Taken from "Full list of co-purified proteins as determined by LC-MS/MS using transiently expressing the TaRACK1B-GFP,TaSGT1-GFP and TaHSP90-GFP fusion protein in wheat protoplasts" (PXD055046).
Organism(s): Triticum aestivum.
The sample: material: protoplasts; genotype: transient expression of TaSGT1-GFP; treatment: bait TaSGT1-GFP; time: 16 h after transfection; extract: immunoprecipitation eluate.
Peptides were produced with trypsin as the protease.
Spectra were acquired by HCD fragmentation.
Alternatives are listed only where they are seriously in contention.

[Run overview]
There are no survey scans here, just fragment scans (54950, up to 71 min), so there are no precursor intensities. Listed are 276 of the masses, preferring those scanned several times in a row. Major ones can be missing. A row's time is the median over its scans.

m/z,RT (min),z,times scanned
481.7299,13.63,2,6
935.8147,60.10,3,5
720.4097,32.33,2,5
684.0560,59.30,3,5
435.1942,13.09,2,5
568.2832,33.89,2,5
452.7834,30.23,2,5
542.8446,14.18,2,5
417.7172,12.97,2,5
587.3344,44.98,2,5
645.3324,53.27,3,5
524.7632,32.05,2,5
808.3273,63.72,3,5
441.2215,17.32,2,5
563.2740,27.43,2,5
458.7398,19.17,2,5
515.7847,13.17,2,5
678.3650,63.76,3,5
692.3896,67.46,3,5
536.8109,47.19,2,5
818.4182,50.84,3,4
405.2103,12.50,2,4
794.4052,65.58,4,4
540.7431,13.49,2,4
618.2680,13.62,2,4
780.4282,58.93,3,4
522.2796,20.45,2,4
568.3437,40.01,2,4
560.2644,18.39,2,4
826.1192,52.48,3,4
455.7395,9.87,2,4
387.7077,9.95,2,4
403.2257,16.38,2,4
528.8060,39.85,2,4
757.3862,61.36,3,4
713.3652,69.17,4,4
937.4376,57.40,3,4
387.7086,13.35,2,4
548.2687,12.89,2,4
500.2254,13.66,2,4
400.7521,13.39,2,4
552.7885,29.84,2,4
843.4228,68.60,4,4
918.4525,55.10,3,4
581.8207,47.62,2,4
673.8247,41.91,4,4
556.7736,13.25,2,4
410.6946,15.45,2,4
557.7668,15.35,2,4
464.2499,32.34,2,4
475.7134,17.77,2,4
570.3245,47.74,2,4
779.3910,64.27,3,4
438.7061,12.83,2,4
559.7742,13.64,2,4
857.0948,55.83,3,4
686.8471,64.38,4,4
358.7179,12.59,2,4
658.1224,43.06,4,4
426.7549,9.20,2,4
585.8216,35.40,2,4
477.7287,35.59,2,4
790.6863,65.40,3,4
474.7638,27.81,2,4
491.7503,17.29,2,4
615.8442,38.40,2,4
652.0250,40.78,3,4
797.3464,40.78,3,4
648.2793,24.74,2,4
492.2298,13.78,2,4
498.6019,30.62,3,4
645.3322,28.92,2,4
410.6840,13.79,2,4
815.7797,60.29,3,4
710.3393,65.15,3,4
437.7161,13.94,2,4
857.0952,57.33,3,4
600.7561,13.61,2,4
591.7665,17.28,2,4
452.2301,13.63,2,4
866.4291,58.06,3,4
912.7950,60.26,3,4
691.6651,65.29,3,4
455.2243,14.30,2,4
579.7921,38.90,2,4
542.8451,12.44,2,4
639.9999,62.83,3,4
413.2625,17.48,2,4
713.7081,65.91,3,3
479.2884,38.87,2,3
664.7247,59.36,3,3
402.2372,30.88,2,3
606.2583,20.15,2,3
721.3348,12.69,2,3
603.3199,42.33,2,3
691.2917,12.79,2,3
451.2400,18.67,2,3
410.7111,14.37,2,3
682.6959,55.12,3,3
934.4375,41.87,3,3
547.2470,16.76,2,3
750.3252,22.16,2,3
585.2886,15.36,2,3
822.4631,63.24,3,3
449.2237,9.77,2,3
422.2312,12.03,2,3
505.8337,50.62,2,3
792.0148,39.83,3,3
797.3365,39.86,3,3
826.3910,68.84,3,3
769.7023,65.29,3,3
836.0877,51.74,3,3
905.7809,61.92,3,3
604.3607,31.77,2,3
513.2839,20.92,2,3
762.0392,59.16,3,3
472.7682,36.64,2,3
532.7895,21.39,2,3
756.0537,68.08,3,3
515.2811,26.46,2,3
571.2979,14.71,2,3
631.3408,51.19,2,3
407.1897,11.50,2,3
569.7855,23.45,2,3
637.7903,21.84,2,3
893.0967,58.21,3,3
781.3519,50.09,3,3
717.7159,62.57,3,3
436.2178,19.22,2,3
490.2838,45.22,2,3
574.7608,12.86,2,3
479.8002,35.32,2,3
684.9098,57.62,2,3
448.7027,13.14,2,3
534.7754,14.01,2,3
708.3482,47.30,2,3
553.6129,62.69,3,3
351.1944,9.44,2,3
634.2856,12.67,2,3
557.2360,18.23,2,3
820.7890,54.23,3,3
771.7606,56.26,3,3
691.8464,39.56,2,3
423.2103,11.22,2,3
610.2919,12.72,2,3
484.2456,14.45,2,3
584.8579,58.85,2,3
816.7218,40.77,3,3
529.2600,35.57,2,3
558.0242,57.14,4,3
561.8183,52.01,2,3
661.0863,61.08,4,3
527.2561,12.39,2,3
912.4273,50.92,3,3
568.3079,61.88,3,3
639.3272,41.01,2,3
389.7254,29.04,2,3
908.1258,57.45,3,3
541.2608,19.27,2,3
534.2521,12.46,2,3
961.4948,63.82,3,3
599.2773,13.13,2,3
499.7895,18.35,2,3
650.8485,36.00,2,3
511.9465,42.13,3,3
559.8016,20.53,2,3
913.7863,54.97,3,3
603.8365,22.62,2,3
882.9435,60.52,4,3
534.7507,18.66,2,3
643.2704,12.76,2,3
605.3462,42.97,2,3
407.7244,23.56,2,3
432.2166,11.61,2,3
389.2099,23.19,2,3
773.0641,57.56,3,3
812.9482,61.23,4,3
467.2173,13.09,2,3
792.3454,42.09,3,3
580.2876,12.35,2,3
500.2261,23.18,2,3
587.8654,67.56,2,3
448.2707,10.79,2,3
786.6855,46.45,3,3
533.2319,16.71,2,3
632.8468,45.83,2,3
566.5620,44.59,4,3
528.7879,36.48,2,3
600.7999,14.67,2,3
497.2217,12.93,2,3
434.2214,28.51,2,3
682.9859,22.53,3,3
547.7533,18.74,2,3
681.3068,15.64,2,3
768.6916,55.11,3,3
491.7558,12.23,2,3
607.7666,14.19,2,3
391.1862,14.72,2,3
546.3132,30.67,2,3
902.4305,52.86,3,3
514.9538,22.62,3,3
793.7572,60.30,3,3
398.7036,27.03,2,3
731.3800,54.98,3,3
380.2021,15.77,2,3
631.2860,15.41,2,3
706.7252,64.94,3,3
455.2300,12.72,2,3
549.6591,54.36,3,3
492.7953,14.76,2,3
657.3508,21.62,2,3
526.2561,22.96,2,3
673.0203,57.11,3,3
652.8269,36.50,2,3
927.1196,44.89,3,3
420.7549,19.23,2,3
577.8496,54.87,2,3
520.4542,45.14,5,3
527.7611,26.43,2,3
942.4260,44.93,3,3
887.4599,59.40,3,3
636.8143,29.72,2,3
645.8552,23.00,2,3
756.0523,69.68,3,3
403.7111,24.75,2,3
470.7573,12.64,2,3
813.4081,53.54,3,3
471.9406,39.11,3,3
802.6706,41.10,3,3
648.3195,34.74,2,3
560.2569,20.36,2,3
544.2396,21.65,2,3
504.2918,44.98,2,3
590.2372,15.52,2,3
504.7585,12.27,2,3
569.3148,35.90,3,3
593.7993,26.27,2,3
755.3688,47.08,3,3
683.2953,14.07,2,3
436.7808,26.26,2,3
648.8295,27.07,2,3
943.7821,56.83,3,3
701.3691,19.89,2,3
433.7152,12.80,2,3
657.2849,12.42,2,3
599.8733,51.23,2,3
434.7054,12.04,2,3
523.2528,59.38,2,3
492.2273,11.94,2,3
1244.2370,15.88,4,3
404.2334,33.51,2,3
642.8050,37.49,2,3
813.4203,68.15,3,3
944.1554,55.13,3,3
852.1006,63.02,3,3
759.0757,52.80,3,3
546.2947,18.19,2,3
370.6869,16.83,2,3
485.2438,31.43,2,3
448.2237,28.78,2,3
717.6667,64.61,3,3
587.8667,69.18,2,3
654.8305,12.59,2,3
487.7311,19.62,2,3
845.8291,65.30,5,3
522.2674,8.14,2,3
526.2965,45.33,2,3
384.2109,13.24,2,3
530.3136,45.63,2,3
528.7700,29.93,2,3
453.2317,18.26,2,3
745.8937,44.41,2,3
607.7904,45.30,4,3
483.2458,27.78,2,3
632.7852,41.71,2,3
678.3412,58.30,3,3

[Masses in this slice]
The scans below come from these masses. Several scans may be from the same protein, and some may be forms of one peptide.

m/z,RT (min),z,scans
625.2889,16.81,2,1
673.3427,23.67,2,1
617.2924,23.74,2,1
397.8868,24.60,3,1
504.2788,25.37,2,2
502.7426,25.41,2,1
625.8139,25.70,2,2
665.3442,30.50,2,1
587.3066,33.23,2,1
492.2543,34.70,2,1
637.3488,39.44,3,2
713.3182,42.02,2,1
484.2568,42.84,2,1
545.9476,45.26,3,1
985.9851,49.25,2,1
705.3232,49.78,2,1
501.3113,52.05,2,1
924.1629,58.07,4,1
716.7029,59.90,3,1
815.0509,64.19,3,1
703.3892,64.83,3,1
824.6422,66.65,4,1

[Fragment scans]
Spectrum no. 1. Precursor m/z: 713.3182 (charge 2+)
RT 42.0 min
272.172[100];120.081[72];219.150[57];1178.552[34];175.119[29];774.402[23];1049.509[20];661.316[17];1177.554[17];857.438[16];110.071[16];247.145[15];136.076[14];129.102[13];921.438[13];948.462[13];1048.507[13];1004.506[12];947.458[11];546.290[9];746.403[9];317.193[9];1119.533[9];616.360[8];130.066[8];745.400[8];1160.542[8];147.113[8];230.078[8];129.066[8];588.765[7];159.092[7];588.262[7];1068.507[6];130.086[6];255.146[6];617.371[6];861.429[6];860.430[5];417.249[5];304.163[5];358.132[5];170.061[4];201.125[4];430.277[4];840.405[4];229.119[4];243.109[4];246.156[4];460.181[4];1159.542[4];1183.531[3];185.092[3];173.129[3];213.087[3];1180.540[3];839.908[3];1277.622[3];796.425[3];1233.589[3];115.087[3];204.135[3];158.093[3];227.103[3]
Putative peptide: GANDFM[Oxidation]LDEIER
Match probability: 90%
Not ruled out: GANDYMLDEIER (10%)
Marked peaks for the leading candidate:
120.081 → F immonium
129.066 → b2
158.093 → y1-NH3
175.119 → y1
243.109 → b3
304.163 → y2
358.132 → b4
417.249 → y3
546.290 → y4
661.316 → y5
774.402 → y6
857.438 → y7-CH4SO
921.438 → y7
1004.506 → y8-CH4SO
1068.507 → y8
1119.533 → y9-CH4SO
1183.531 → y9

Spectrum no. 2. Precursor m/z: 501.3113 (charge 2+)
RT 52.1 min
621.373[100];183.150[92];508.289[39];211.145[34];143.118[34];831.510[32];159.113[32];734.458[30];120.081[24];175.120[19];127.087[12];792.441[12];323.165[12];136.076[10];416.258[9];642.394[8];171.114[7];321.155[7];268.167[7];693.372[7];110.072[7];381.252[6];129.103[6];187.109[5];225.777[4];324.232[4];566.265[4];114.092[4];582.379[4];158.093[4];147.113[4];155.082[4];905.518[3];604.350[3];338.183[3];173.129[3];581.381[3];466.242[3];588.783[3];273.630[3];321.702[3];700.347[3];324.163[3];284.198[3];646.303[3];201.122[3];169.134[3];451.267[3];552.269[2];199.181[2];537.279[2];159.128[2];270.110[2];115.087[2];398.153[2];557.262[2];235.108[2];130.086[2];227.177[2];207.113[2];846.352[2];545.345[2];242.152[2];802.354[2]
Putative peptide: GLPILGIYR
Match probability: 99%
Marked peaks:
136.076 → Y immonium
143.118 → a2
158.093 → y1-NH3
171.114 → b2
175.120 → y1
183.150 → int(LP-CO)
199.181 → int(IL-CO)
211.145 → int(LP)
227.177 → int(IL)
268.167 → b3
284.198 → int(ILG)
321.155 → y2-NH3
324.232 → int(LPI)
338.183 → y2
381.252 → b4
416.258 → y7++
451.267 → y3
508.289 → y4
604.350 → y5-NH3
621.373 → y5
734.458 → y6
831.510 → y7

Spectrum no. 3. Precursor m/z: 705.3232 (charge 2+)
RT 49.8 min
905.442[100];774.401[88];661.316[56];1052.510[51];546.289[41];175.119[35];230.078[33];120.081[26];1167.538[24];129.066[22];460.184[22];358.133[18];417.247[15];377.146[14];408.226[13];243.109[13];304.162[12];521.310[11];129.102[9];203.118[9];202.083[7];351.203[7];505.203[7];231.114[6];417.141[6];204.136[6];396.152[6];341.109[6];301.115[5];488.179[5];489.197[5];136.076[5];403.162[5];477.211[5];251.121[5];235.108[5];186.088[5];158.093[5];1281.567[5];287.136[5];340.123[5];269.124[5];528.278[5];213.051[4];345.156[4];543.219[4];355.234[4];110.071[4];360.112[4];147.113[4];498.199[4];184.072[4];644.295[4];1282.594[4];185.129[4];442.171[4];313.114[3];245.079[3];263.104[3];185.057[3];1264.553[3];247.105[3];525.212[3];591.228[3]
Compared with scan 1, this peptide measures about 15.99 Da lighter. Shared peaks include scan 1's b3, b4, y1, y2, y3, y4, y5 and y6. Moved by the same mass: that scan's y7 to 905.442, y8 to 1052.510, y9 to 1167.538.
Putative peptide: GANDFMLDEIER
Match probability: 99%
Marked peaks:
120.081 → F immonium
129.066 → b2
158.093 → y1-NH3
175.119 → y1
186.088 → int(AN)
202.083 → int(ND-CO)
230.078 → int(ND)
235.108 → int(DF-CO)
243.109 → b3
245.079 → int(DE)
263.104 → int(DF)
287.136 → y2-NH3
301.115 → int(AND)
304.162 → y2
340.123 → b4-H2O
341.109 → b4-NH3
358.133 → b4
377.146 → int(NDF)
417.247 → y3
477.211 → a5
488.179 → b5-NH3
505.203 → b5
528.278 → y4-H2O
546.289 → y4
644.295 → y5-NH3
661.316 → y5
774.401 → y6
905.442 → y7
1052.510 → y8
1167.538 → y9
1264.553 → y10-NH3

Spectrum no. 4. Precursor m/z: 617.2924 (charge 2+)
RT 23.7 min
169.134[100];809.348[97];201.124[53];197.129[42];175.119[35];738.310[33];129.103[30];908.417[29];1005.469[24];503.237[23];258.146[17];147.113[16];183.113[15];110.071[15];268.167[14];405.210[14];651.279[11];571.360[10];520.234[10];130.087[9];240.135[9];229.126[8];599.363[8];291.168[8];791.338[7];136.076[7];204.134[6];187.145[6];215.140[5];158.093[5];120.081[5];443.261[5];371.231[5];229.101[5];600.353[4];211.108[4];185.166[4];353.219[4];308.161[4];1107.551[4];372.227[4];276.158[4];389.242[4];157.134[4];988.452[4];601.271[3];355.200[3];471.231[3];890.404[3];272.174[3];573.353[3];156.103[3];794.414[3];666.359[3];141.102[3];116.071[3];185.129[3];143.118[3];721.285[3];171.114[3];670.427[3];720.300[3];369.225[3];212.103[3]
Putative peptide: EVPVASMDNSGK
Match probability: 99%
Marked peaks:
129.103 → y1-H2O
130.087 → y1-NH3
143.118 → int(VA-CO)
147.113 → y1
169.134 → int(VP-CO)
171.114 → int(VA)
197.129 → int(VP)
201.124 → a2
204.134 → y2
211.108 → b2-H2O
240.135 → int(VAS-H2O)
258.146 → int(VAS)
268.167 → int(PVA)
291.168 → y3
308.161 → b3-H2O
355.200 → int(PVAS)
405.210 → y4
503.237 → y10++
520.234 → y5
601.271 → int(PVASMD)
651.279 → y6
720.300 → y7-H2O
721.285 → y7-NH3
738.310 → y7
791.338 → y8-H2O
809.348 → y8
890.404 → y9-H2O
908.417 → y9
1005.469 → y10

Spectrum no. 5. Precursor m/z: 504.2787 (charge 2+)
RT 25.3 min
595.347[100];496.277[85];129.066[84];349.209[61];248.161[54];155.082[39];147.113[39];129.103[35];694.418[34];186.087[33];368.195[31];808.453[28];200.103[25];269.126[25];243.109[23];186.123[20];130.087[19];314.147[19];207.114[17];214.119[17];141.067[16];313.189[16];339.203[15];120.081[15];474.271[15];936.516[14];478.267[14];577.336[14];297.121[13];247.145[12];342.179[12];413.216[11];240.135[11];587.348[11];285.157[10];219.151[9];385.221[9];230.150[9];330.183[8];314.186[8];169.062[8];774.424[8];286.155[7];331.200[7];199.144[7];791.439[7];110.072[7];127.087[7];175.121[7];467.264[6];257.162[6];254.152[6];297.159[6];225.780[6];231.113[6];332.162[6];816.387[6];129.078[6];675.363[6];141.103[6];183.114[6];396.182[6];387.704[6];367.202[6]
Putative peptide: AGANVVFTTK
Match probability: 99%
Marked peaks:
120.081 → F immonium
129.066 → b2
129.103 → y1-H2O
130.087 → y1-NH3
147.113 → y1
186.087 → int(AN)
186.123 → int(NV-CO)
199.144 → int(VV)
200.103 → b3
214.119 → int(NV)
219.151 → int(VF-CO)
230.150 → y2-H2O
243.109 → int(GAN)
247.145 → int(VF)
248.161 → y2
285.157 → int(ANV)
297.121 → b4-NH3
313.189 → int(NVV)
314.147 → b4
331.200 → y3-H2O
342.179 → int(GANV)
349.209 → y3
385.221 → a5
413.216 → b5
478.267 → y4-H2O
496.277 → y4
577.336 → y5-H2O
595.347 → y5
694.418 → y6
791.439 → y7-NH3
808.453 → y7
936.516 → y9

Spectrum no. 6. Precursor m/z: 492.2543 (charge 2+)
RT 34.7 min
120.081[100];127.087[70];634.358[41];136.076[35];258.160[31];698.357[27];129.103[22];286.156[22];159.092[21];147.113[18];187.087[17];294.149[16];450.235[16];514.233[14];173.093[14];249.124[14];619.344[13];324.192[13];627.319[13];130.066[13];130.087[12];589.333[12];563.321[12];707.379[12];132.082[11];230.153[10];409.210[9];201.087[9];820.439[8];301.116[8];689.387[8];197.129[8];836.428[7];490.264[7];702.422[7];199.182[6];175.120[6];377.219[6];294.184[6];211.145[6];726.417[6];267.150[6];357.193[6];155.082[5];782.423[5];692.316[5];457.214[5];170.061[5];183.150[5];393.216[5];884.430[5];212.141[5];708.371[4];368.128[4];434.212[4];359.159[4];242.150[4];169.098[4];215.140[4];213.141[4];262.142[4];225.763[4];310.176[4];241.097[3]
Putative peptide: VWALGYM[Oxidation]K
Match probability: 50%
Not ruled out: VWAIGYM[Oxidation]K (50%)
Marked peaks for the leading candidate:
129.103 → y1-H2O
130.087 → y1-NH3
136.076 → Y immonium
147.113 → y1
159.092 → W immonium
230.153 → y2-CH4SO
242.150 → int(ALG)
258.160 → a2
286.156 → b2
294.149 → y2
357.193 → b3
368.128 → int(GYM[Oxidation])
393.216 → y3-CH4SO
434.212 → y7-NH3++
450.235 → y4-CH4SO
457.214 → y3
514.233 → y4
563.321 → y5-CH4SO
627.319 → y5
634.358 → y6-CH4SO
698.357 → y6
820.439 → y7-CH4SO
884.430 → y7

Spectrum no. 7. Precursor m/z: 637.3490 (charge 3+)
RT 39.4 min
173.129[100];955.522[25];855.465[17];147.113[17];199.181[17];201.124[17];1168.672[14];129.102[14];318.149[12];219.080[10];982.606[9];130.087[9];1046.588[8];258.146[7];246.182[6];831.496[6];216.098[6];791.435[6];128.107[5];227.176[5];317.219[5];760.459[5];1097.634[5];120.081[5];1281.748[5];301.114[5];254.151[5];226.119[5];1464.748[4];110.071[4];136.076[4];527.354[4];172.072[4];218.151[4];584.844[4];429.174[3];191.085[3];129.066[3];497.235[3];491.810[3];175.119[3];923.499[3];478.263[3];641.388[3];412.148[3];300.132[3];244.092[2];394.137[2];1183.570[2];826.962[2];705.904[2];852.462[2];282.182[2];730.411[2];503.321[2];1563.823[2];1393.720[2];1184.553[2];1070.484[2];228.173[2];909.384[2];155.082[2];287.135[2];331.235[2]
Putative peptide: TVGAGNEIADGERLPLAVK
Match probability: 99%
Marked peaks:
129.066 → int(GA)
129.102 → y1-H2O
130.087 → y1-NH3
147.113 → y1
172.072 → int(GN)
173.129 → a2
201.124 → b2
216.098 → int(NE-CO)
228.173 → y2-H2O
244.092 → int(NE)
246.182 → y2
258.146 → b3
282.182 → int(PLA)
300.132 → int(GAGN)
301.114 → int(GNE)
317.219 → y3
491.810 → y9++
527.354 → y5
584.844 → y11++
705.904 → y13++
791.435 → y15++
826.962 → y16++
855.465 → y17++
955.522 → parent++
982.606 → y9
1097.634 → y10
1168.672 → y11
1281.748 → y12

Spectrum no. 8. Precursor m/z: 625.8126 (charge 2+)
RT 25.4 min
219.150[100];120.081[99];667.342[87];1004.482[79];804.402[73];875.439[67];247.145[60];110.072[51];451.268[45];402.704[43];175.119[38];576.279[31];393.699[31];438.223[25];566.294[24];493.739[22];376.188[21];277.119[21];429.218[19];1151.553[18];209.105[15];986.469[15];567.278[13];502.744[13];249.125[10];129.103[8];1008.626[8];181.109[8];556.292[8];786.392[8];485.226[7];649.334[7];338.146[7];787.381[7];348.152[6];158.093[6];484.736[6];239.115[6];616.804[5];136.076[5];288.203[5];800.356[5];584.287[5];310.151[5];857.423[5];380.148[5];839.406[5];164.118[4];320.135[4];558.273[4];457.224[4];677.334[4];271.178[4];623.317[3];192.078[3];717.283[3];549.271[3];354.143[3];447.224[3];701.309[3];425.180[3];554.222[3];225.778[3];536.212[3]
Putative peptide: VFEAHTDYIR
Match probability: 99%
Marked peaks:
110.072 → H immonium
120.081 → F immonium
136.076 → Y immonium
158.093 → y1-NH3
175.119 → y1
181.109 → int(AH-CO)
209.105 → int(AH)
219.150 → a2
239.115 → int(HT)
247.145 → b2
249.125 → int(FE-CO)
271.178 → y2-NH3
277.119 → int(FE)
288.203 → y2
310.151 → int(AHT)
320.135 → int(EAH-H2O)
338.146 → int(EAH)
354.143 → int(HTD)
376.188 → b3
380.148 → int(TDY)
393.699 → y6-H2O++
402.704 → y6++
425.180 → int(AHTD)
429.218 → b4-H2O
438.223 → y7++
447.224 → b4
451.268 → y3
493.739 → y8-H2O++
502.744 → y8++
549.271 → y4-NH3
556.292 → a5
566.294 → y4
567.278 → y9-H2O++
576.279 → y9++
584.287 → b5
616.804 → parent-H2O++
649.334 → y5-H2O
667.342 → y5
786.392 → y6-H2O
787.381 → y6-NH3
800.356 → b7
804.402 → y6
857.423 → y7-H2O
875.439 → y7
986.469 → y8-H2O
1004.482 → y8
1151.553 → y9

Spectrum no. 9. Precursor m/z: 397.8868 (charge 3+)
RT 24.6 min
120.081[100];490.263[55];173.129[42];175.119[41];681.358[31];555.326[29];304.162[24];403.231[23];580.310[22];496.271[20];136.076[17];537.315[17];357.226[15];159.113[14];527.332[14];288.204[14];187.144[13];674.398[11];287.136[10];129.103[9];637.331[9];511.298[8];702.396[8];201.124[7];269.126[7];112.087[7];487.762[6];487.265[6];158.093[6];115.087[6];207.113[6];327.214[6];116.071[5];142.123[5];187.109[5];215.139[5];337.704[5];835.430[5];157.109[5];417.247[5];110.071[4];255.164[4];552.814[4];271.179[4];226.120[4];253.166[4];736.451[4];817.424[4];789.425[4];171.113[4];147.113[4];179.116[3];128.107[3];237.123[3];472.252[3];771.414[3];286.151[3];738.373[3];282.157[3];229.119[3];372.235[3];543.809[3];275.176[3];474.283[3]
Putative peptide: SIRPTFSVER
Match probability: 99%
Marked peaks:
112.087 → R-NH3 immonium
120.081 → F immonium
157.109 → y1-H2O
158.093 → y1-NH3
159.113 → int(SV-CO)
173.129 → a2
175.119 → y1
179.116 → b3++
187.109 → int(SV)
201.124 → b2
229.119 → int(VE)
237.123 → y4-NH3++
286.151 → y2-H2O
287.136 → y2-NH3
304.162 → y2
357.226 → b3
403.231 → y3
472.252 → y4-H2O
487.265 → y8-H2O++
487.762 → y8-NH3++
490.263 → y4
496.271 → y8++
527.332 → a5
537.315 → b5-H2O
543.809 → y9-H2O++
552.814 → y9++
555.326 → b5
637.331 → y5
674.398 → a6
702.396 → b6
738.373 → y6
771.414 → b7-H2O
789.425 → b7
817.424 → y7-H2O
835.430 → y7

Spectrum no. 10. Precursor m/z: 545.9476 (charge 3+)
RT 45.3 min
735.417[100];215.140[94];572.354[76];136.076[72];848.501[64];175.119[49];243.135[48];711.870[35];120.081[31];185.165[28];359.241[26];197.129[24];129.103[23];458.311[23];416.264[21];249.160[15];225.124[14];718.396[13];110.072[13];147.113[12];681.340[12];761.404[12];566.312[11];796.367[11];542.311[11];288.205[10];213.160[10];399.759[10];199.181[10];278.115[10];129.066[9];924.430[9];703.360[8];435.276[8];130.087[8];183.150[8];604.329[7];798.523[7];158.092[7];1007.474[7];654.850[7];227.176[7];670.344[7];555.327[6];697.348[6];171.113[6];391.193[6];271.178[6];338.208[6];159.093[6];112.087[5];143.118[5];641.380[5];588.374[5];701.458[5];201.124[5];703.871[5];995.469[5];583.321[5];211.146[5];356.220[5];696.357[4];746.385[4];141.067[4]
Putative peptide: KQWVVAGADDMFIR
Match probability: 99%
Marked peaks:
112.087 → R-NH3 immonium
120.081 → F immonium
158.092 → y1-NH3
159.093 → W immonium
175.119 → y1
271.178 → y2-NH3
288.205 → y2
435.276 → y3
542.311 → b4
566.312 → y4
641.380 → b5
681.340 → y5
796.367 → y6
924.430 → y8
995.469 → y9

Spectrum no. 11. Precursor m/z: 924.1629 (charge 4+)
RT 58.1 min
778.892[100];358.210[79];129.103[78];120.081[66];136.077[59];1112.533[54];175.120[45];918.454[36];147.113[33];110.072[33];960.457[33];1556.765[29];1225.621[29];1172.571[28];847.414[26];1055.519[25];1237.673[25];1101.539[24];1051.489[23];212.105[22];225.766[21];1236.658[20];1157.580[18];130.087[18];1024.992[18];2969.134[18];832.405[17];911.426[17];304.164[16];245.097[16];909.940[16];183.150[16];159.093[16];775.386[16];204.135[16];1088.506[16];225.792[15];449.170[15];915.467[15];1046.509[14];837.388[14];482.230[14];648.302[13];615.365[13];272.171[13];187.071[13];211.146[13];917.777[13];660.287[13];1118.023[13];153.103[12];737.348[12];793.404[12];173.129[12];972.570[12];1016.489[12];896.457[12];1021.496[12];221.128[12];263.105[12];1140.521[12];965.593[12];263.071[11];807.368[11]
Putative peptide: ATGATM[Oxidation]VTTFADM[Oxidation]EGEETFDPSFLGHASEVVEER
Match probability: 90%
Marked peaks:
110.072 → H immonium
120.081 → F immonium
175.120 → y1
212.105 → b3-H2O
304.164 → y2
648.302 → b7
778.892 → y14++
847.414 → y7
909.940 → y16++
918.454 → y8
960.457 → y17++
1024.992 → y18++
1055.519 → y9
1112.533 → y10
1118.023 → y20++
1225.621 → y11
1556.765 → y14

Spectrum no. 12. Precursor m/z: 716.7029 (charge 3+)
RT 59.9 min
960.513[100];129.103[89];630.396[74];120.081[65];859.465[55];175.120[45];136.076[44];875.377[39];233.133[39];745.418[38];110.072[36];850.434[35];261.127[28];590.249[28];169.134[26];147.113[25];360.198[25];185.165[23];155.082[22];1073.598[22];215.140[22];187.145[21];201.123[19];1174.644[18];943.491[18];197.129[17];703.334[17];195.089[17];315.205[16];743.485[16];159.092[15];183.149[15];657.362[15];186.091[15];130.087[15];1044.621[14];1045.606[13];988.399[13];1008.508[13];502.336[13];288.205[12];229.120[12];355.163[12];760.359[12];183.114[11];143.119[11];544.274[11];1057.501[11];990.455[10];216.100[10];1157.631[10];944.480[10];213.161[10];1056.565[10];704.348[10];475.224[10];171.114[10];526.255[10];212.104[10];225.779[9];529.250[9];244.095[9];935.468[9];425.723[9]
Putative peptide: M[Oxidation]LVDDIGDVTITNDGATILR
Match probability: 99%
Marked peaks:
143.119 → int(IG-CO)
171.114 → int(IG)
175.120 → y1
183.114 → int(VT-H2O)
185.165 → int(LV-CO)
187.145 → int(TI-CO)
197.129 → b2-CH4SO
201.123 → int(VT)
213.161 → int(LV)
215.140 → int(TI)
216.100 → int(TN)
229.120 → int(DI)
233.133 → a2
244.095 → int(DGA)
261.127 → b2
288.205 → y2
360.198 → b3
475.224 → b4
502.336 → y4
526.255 → b5-CH4SO
590.249 → b5
630.396 → y6
703.334 → b6
745.418 → y7
760.359 → b7
859.465 → y8
875.377 → b8
943.491 → y9-NH3
944.480 → y18++
960.513 → y9
1056.565 → y10-NH3
1057.501 → b10-H2O
1073.598 → y10
1157.631 → y11-NH3
1174.644 → y11

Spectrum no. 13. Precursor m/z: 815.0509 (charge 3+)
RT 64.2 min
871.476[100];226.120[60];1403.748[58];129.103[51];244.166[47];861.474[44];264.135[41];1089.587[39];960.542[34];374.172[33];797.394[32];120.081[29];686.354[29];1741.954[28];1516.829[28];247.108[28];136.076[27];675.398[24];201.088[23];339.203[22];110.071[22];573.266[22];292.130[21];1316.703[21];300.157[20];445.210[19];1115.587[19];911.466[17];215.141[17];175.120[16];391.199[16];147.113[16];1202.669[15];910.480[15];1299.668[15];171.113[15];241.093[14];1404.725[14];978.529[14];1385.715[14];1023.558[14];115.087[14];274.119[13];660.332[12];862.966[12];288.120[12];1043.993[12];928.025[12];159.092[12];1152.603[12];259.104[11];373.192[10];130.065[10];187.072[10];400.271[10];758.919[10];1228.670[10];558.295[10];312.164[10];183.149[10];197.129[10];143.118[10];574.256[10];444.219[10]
Putative peptide: GGGSVGEEGVEDAFELLHEINER
Match probability: 90%
Marked peaks:
110.071 → H immonium
120.081 → F immonium
175.120 → y1
241.093 → b4-H2O
259.104 → b4
660.332 → y5
797.394 → y6
910.480 → y7
1023.558 → y8
1152.603 → y9
1299.668 → y10

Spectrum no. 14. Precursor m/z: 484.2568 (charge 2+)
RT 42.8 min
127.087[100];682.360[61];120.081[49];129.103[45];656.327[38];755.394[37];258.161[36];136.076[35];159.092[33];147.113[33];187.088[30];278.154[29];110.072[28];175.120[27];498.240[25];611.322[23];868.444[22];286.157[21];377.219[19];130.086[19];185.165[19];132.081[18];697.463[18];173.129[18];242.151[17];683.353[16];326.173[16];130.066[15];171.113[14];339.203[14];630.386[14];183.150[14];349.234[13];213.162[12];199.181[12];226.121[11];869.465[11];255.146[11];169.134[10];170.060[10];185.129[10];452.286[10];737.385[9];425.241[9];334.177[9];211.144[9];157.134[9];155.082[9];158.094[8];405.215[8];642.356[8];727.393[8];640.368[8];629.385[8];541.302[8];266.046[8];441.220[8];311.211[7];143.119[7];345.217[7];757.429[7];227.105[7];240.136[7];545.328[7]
Putative peptide: VWALGYMK
Match probability: 50%
Not ruled out: VWAIGYMK (50%)
Marked peaks for the leading candidate:
129.103 → y1-H2O
130.086 → y1-NH3
136.076 → Y immonium
147.113 → y1
159.092 → W immonium
242.151 → int(ALG)
258.161 → a2
278.154 → y2
286.157 → b2
334.177 → int(LGY)
405.215 → int(ALGY)
441.220 → y3
498.240 → y4
611.322 → y5
682.360 → y6
868.444 → y7

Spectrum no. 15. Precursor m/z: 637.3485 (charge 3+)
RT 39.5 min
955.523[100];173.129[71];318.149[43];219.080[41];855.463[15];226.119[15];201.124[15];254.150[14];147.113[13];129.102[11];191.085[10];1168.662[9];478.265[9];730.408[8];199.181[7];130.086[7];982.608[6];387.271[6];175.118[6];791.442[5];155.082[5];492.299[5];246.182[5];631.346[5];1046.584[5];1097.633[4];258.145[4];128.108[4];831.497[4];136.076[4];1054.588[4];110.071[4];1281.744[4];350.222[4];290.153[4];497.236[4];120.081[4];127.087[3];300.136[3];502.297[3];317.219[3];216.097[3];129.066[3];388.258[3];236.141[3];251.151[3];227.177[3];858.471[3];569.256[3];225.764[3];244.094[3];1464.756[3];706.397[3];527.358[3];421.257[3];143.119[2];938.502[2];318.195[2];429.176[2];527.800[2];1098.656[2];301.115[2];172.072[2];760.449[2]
The same precursor as scan 7 and at about the same time. The peaks in common include that scan's y3, y5, y9, y10, y11, y12, y15++ and y17++.
Putative peptide: TVGAGNEIADGERLPLAVK
Match probability: 99%
Marked peaks:
129.102 → y1-H2O
130.086 → y1-NH3
147.113 → y1
173.129 → a2
201.124 → b2
244.094 → int(ADG)
246.182 → y2
258.145 → b3
301.115 → int(GNE)
317.219 → y3
527.358 → y5
631.346 → parent-H2O+++
791.442 → y15++
855.463 → y17++
982.608 → y9
1097.633 → y10
1168.662 → y11
1281.744 → y12
Probable second peptide in the scan: M[Oxidation]AVPQVEDIVR [z=2] - y1 175.118, b2 219.080, b3 318.149, y3 387.271, y4 502.297, y6 730.408, y7 858.471, y8 955.523, y9 1054.588

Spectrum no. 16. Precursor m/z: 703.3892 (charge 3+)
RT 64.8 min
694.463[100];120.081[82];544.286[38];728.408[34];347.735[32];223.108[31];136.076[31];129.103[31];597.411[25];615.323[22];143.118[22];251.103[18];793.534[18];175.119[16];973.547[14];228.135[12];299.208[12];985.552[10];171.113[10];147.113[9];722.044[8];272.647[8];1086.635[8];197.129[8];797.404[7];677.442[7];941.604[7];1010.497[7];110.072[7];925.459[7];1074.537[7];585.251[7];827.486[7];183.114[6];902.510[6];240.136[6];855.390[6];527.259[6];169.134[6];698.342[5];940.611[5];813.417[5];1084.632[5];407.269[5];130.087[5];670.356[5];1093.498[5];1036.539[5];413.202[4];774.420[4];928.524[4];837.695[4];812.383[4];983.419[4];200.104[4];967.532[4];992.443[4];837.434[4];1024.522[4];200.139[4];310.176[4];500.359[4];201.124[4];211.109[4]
Putative peptide: LNPSEVGDIVVGTVLAPGSQR
Match probability: 90%
Marked peaks:
175.119 → y1
200.139 → a2
211.109 → b2-NH3
228.135 → b2
272.647 → y5++
413.202 → int(PSEV)
527.259 → y5-NH3
544.286 → y5
585.251 → int(PSEVGD)
615.323 → y6
728.408 → y7
812.383 → b8
925.459 → b9
928.524 → y9
967.532 → y10-H2O
985.552 → y10
Probable second peptide in the scan: SYIGM[Oxidation]GYYNTFVPPVILR [z=3] - b2 251.103, y4 500.359, y5 597.411, y6 694.463, y7 793.534

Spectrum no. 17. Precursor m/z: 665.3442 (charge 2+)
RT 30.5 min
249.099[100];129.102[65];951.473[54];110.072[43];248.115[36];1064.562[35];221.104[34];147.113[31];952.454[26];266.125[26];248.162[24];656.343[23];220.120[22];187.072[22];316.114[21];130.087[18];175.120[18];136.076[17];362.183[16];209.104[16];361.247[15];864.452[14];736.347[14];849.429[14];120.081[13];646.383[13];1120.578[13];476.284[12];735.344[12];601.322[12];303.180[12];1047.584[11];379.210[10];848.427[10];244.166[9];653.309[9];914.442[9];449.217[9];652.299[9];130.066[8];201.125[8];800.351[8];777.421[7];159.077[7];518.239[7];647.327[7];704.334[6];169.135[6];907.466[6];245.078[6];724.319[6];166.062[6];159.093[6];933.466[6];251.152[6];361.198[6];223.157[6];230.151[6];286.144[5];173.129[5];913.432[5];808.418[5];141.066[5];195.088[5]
Putative peptide: QHLSSMGLDLTK
Match probability: 99%
Marked peaks:
110.072 → H immonium
129.102 → y1-H2O
130.087 → y1-NH3
147.113 → y1
173.129 → int(LS-CO)
201.125 → int(LS)
223.157 → int(HL-CO)
230.151 → y2-H2O
248.115 → b2-H2O
248.162 → y2
249.099 → b2-NH3
251.152 → int(HL)
266.125 → b2
361.198 → b3-H2O
361.247 → y3
362.183 → b3-NH3
379.210 → b3
449.217 → b4-NH3
601.322 → y11++
646.383 → y6
656.343 → parent-H2O++
724.319 → b7-NH3
777.421 → y7
864.452 → y8
933.466 → y9-H2O
951.473 → y9
1064.562 → y10

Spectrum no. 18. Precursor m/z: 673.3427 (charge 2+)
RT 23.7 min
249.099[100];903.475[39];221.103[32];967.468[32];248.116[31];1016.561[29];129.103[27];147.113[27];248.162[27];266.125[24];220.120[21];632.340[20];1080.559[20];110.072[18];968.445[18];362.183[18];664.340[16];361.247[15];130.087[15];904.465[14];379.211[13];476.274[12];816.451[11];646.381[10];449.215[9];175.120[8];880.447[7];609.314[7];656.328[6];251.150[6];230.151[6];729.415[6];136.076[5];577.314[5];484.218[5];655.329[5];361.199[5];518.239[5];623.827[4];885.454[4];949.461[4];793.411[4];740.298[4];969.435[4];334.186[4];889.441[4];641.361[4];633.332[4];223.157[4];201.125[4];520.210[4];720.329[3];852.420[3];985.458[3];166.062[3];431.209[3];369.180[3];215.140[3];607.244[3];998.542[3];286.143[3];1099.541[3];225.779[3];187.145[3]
Against scan 17, this peptide measures about 16.00 Da heavier. The peaks in common include that scan's b2, b3, y1, y2, y3 and y6. Moved by the same mass, divided by the ion's charge: scan 17's y7 to 793.411, y8 to 880.447, y9 to 967.468, y10 to 1080.559, y11++ to 609.314.
Putative peptide: QHLSSM[Oxidation]GLDLTK
Match probability: 99%
Marked peaks:
110.072 → H immonium
129.103 → y1-H2O
130.087 → y1-NH3
147.113 → y1
187.145 → int(LT-CO)
201.125 → int(LS)
215.140 → int(LT)
223.157 → int(HL-CO)
230.151 → y2-H2O
248.116 → b2-H2O
248.162 → y2
249.099 → b2-NH3
251.150 → int(HL)
266.125 → b2
286.143 → int(GLD)
361.199 → b3-H2O
361.247 → y3
362.183 → b3-NH3
379.211 → b3
449.215 → b4-NH3
476.274 → y4
484.218 → b9-H2O++
577.314 → y11-CH4SO++
609.314 → y11++
646.381 → y6
664.340 → parent-H2O++
729.415 → y7-CH4SO
740.298 → b7-NH3
793.411 → y7
816.451 → y8-CH4SO
852.420 → b8-H2O
880.447 → y8
903.475 → y9-CH4SO
949.461 → y9-H2O
967.468 → y9
985.458 → b9
1016.561 → y10-CH4SO
1080.559 → y10

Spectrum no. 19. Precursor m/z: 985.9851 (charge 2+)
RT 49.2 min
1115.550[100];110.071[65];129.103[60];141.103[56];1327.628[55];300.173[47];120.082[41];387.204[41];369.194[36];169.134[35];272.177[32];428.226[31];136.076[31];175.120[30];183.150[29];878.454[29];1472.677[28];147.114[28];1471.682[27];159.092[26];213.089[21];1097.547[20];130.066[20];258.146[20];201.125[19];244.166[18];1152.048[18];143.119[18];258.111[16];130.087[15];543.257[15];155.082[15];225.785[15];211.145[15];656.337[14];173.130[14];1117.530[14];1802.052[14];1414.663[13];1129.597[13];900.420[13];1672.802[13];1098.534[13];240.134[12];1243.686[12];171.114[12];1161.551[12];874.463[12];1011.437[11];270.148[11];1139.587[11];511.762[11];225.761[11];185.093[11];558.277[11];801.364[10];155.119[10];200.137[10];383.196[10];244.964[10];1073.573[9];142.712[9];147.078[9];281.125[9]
Putative peptide: IWSIGSPDPNFTLDGHSK
Match probability: 99%
Marked peaks:
110.071 → H immonium
120.082 → F immonium
129.103 → y1-H2O
130.087 → y1-NH3
143.119 → int(IG-CO)
147.114 → y1
159.092 → W immonium
171.114 → int(IG)
173.130 → int(SI-CO)
185.093 → int(SP)
201.125 → int(SI)
213.089 → int(PD)
240.134 → int(SIG-H2O)
258.146 → int(SIG)
272.177 → a2
300.173 → b2
369.194 → b3-H2O
387.204 → b3
428.226 → y4
543.257 → y5
558.277 → y10++
656.337 → y6
1097.547 → y10-H2O
1115.550 → y10
1327.628 → y12
1414.663 → y13
1471.682 → y14
1472.677 → y14 isotope

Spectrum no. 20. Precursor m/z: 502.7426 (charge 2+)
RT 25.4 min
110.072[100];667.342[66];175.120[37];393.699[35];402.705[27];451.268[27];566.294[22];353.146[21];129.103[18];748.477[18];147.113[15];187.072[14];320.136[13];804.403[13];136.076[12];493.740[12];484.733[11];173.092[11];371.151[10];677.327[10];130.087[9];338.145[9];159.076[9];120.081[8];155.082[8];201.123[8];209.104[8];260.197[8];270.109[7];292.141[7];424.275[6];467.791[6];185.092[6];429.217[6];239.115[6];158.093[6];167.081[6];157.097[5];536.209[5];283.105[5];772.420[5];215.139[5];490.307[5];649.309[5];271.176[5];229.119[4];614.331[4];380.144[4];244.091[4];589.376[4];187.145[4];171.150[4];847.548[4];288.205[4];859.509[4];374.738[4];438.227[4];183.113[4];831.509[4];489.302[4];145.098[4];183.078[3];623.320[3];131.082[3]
Relative to scan 8, this peptide measures about 246.14 Da lighter. Shared peaks include that scan's y1, y2, y3, y4, y5, y6, y6++ and y7++. Shifted by that mass: scan 8's b5 to 338.145 (b3 here).
Putative peptide: EAHTDYIR
Match probability: 99%
Marked peaks:
110.072 → H immonium
136.076 → Y immonium
158.093 → y1-NH3
173.092 → a2
175.120 → y1
183.078 → b2-H2O
209.104 → int(AH)
239.115 → int(HT)
271.176 → y2-NH3
288.205 → y2
320.136 → b3-H2O
338.145 → b3
380.144 → int(TDY)
393.699 → y6-H2O++
402.705 → y6++
429.217 → y7-H2O++
438.227 → y7++
451.268 → y3
493.740 → parent-H2O++
536.209 → b5-H2O
566.294 → y4
667.342 → y5
804.403 → y6

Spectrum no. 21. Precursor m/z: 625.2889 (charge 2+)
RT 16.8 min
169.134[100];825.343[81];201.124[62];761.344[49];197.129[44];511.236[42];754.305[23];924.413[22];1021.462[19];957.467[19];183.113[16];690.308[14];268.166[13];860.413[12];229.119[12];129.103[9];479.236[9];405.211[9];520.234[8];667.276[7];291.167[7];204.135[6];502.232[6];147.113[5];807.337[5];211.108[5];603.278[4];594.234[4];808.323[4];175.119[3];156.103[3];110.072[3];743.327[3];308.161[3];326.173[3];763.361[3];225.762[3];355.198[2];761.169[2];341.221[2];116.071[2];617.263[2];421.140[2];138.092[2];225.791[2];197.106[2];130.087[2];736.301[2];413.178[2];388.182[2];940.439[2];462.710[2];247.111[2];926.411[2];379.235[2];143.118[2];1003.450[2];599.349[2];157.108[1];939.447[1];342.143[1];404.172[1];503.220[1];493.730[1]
Compared with scan 4, this peptide measures about 15.99 Da heavier. Shared peaks include that scan's y1, y2, y3, y4 and y5. Shifted by that mass: that scan's y6 to 667.276, y7 to 754.305, y8 to 825.343, y9 to 924.413, y10 to 1021.462.
Putative peptide: EVPVASM[Oxidation]DNSGK
Match probability: 99%
Marked peaks:
129.103 → y1-H2O
130.087 → y1-NH3
147.113 → y1
169.134 → int(VP-CO)
197.129 → int(VP)
201.124 → a2
204.135 → y2
211.108 → b2-H2O
229.119 → b2
268.166 → int(PVA)
291.167 → y3
308.161 → b3-H2O
326.173 → b3
355.198 → int(PVAS)
388.182 → y4-NH3
404.172 → y8-H2O++
405.211 → y4
413.178 → y8++
421.140 → int(ASM[Oxidation]D)
462.710 → y9++
479.236 → y10-CH4SO++
502.232 → y5-H2O
511.236 → y10++
520.234 → y5
603.278 → y6-CH4SO
617.263 → int(PVASM[Oxidation]D)
667.276 → y6
690.308 → y7-CH4SO
736.301 → y7-H2O
754.305 → y7
761.344 → y8-CH4SO
807.337 → y8-H2O
808.323 → y8-NH3
825.343 → y8
860.413 → y9-CH4SO
924.413 → y9
957.467 → y10-CH4SO
1003.450 → y10-H2O
1021.462 → y10

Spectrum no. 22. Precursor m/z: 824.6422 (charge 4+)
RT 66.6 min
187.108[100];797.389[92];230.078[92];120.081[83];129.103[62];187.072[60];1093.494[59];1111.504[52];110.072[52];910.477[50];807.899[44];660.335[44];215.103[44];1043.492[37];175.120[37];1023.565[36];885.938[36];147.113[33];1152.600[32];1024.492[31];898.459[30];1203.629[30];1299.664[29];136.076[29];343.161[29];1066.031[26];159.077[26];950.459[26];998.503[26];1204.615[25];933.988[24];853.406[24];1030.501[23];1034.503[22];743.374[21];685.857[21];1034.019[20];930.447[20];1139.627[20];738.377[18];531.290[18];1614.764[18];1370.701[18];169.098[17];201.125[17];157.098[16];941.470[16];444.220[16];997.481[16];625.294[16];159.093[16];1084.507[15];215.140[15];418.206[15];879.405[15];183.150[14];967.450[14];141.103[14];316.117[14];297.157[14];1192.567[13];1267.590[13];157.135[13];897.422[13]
Relative to scan 13, the neutral mass is about 852.41 Da heavier. Shared peaks include that scan's y1, y5, y6, y7, y8, y9 and y10. Shifted by that mass: that scan's b4 to 1111.504 (b12 here).
Putative peptide: DVVSSHLDGGGSVGEEGVEDAFELLHEINER
Match probability: 99%
Marked peaks:
110.072 → H immonium
120.081 → F immonium
129.103 → int(VG-CO)
157.098 → int(VG)
159.077 → int(GE-CO)
175.120 → y1
187.072 → int(GE)
187.108 → a2
215.103 → b2
230.078 → int(DGG)
316.117 → int(GEE)
343.161 → int(LDGG)
418.206 → y3
531.290 → y4
625.294 → b6
660.335 → y5
685.857 → y11++
738.377 → b7
743.374 → y12++
797.389 → y6
807.899 → y13++
853.406 → b8
879.405 → b26+++
885.938 → y15++
910.477 → y7
950.459 → y16++
967.450 → b10
1023.565 → y8
1043.492 → y18++
1084.507 → y19-NH3++
1093.494 → b12-H2O
1111.504 → b12
1152.600 → y9
1192.567 → b13-H2O
1267.590 → b14
1299.664 → y10
1370.701 → y11
1614.764 → y13

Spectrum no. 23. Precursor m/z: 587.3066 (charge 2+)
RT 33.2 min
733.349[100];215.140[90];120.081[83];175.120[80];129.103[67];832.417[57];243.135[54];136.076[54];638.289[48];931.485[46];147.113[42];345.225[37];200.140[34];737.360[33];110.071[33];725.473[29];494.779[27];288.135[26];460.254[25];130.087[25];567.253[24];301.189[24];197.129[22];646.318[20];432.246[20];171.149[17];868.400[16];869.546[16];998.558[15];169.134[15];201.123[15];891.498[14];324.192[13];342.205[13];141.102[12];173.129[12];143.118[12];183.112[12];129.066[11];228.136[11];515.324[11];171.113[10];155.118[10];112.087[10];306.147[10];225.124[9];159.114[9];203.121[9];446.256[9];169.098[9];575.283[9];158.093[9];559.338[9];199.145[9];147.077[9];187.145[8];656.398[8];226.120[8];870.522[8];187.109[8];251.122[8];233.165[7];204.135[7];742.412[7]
Putative peptide: EIVVSADDGIR
Match probability: 99%
Marked peaks:
112.087 → R-NH3 immonium
158.093 → y1-NH3
175.120 → y1
215.140 → a2
225.124 → b2-H2O
243.135 → b2
324.192 → b3-H2O
342.205 → b3
345.225 → y3
460.254 → y4
575.283 → y5
646.318 → y6
733.349 → y7
832.417 → y8
868.400 → b9-H2O
931.485 → y9

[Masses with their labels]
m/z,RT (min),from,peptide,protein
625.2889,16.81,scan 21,EVPVASM[Oxidation]DNSGK,Coatomer subunit beta' (A0A3B6NPF2)
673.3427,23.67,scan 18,QHLSSM[Oxidation]GLDLTK,T-complex protein 1 subunit alpha (A0A1D6D2F0)
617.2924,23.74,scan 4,EVPVASMDNSGK,Coatomer subunit beta' (A0A3B6NPF2)
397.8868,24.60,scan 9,SIRPTFSVER,Coatomer subunit beta' (A0A3B6NPF2)
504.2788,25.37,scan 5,AGANVVFTTK,T-complex protein 1 subunit alpha (A0A1D6D2F0)
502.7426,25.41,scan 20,EAHTDYIR,Coatomer subunit beta' (A0A3B6NPF2)
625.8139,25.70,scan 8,VFEAHTDYIR,Coatomer subunit beta' (A0A3B6NPF2)
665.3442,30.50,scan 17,QHLSSMGLDLTK,T-complex protein 1 subunit alpha (A0A1D6D2F0)
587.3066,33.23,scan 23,EIVVSADDGIR,acetyl-CoA C-acyltransferase (A0A3B5YWG5)
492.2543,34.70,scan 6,VWALGYM[Oxidation]K (I or L uncertain),Coatomer subunit beta' (A0A3B6NPF2)
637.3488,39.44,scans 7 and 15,TVGAGNEIADGERLPLAVK,Coatomer subunit beta' (A0A3B6NPF2)
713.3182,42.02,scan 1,GANDFM[Oxidation]LDEIER,T-complex protein 1 subunit alpha (A0A1D6D2F0)
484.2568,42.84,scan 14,VWALGYMK (I or L uncertain),Coatomer subunit beta' (A0A3B6NPF2)
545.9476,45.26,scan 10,KQWVVAGADDMFIR,Coatomer subunit beta' (A0A3B6NPF2)
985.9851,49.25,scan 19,IWSIGSPDPNFTLDGHSK,Coatomer subunit beta' (A0A3B6NPF2)
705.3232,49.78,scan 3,GANDFMLDEIER,T-complex protein 1 subunit alpha (A0A1D6D2F0)
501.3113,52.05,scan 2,GLPILGIYR,acetyl-CoA C-acyltransferase (A0A3B5YWG5)
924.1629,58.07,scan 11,ATGATM[Oxidation]VTTFADM[Oxidation]EGEETFDPSFLGHASEVVEER,T-complex protein 1 subunit alpha (A0A1D6D2F0)
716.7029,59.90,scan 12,M[Oxidation]LVDDIGDVTITNDGATILR,T-complex protein 1 subunit alpha (A0A1D6D2F0)
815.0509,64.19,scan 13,GGGSVGEEGVEDAFELLHEINER,Coatomer subunit beta' (A0A3B6NPF2)
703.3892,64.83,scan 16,LNPSEVGDIVVGTVLAPGSQR,acetyl-CoA C-acyltransferase (A0A3B5YWG5)
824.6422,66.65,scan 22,DVVSSHLDGGGSVGEEGVEDAFELLHEINER,Coatomer subunit beta' (A0A3B6NPF2)

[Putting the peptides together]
- Scans 1, 3, 5, 11, 12, 17 and 18: 5 peptides of T-complex protein 1 subunit alpha (LOC123149003, A0A1D6D2F0). These scans cover residues 47-66, 284-293, 325-358, 382-393 and 484-495 of its 545 residues.
- Scans 2, 16 and 23: 3 peptides of acetyl-CoA C-acyltransferase (LOC123119649, A0A3B5YWG5). These scans cover residues 91-111, 254-264 and 312-320 of its 461 residues.
- Scans 4, 6, 7, 8, 9, 10, 13, 14, 15, 19, 20, 21 and 22: 10 peptides of Coatomer subunit beta' (LOC123127274, A0A3B6NPF2). These scans cover residues 103-116, 128-137, 203-220, 308-315, 336-347, 363-381, 458-467 and 528-558 of its 951 residues.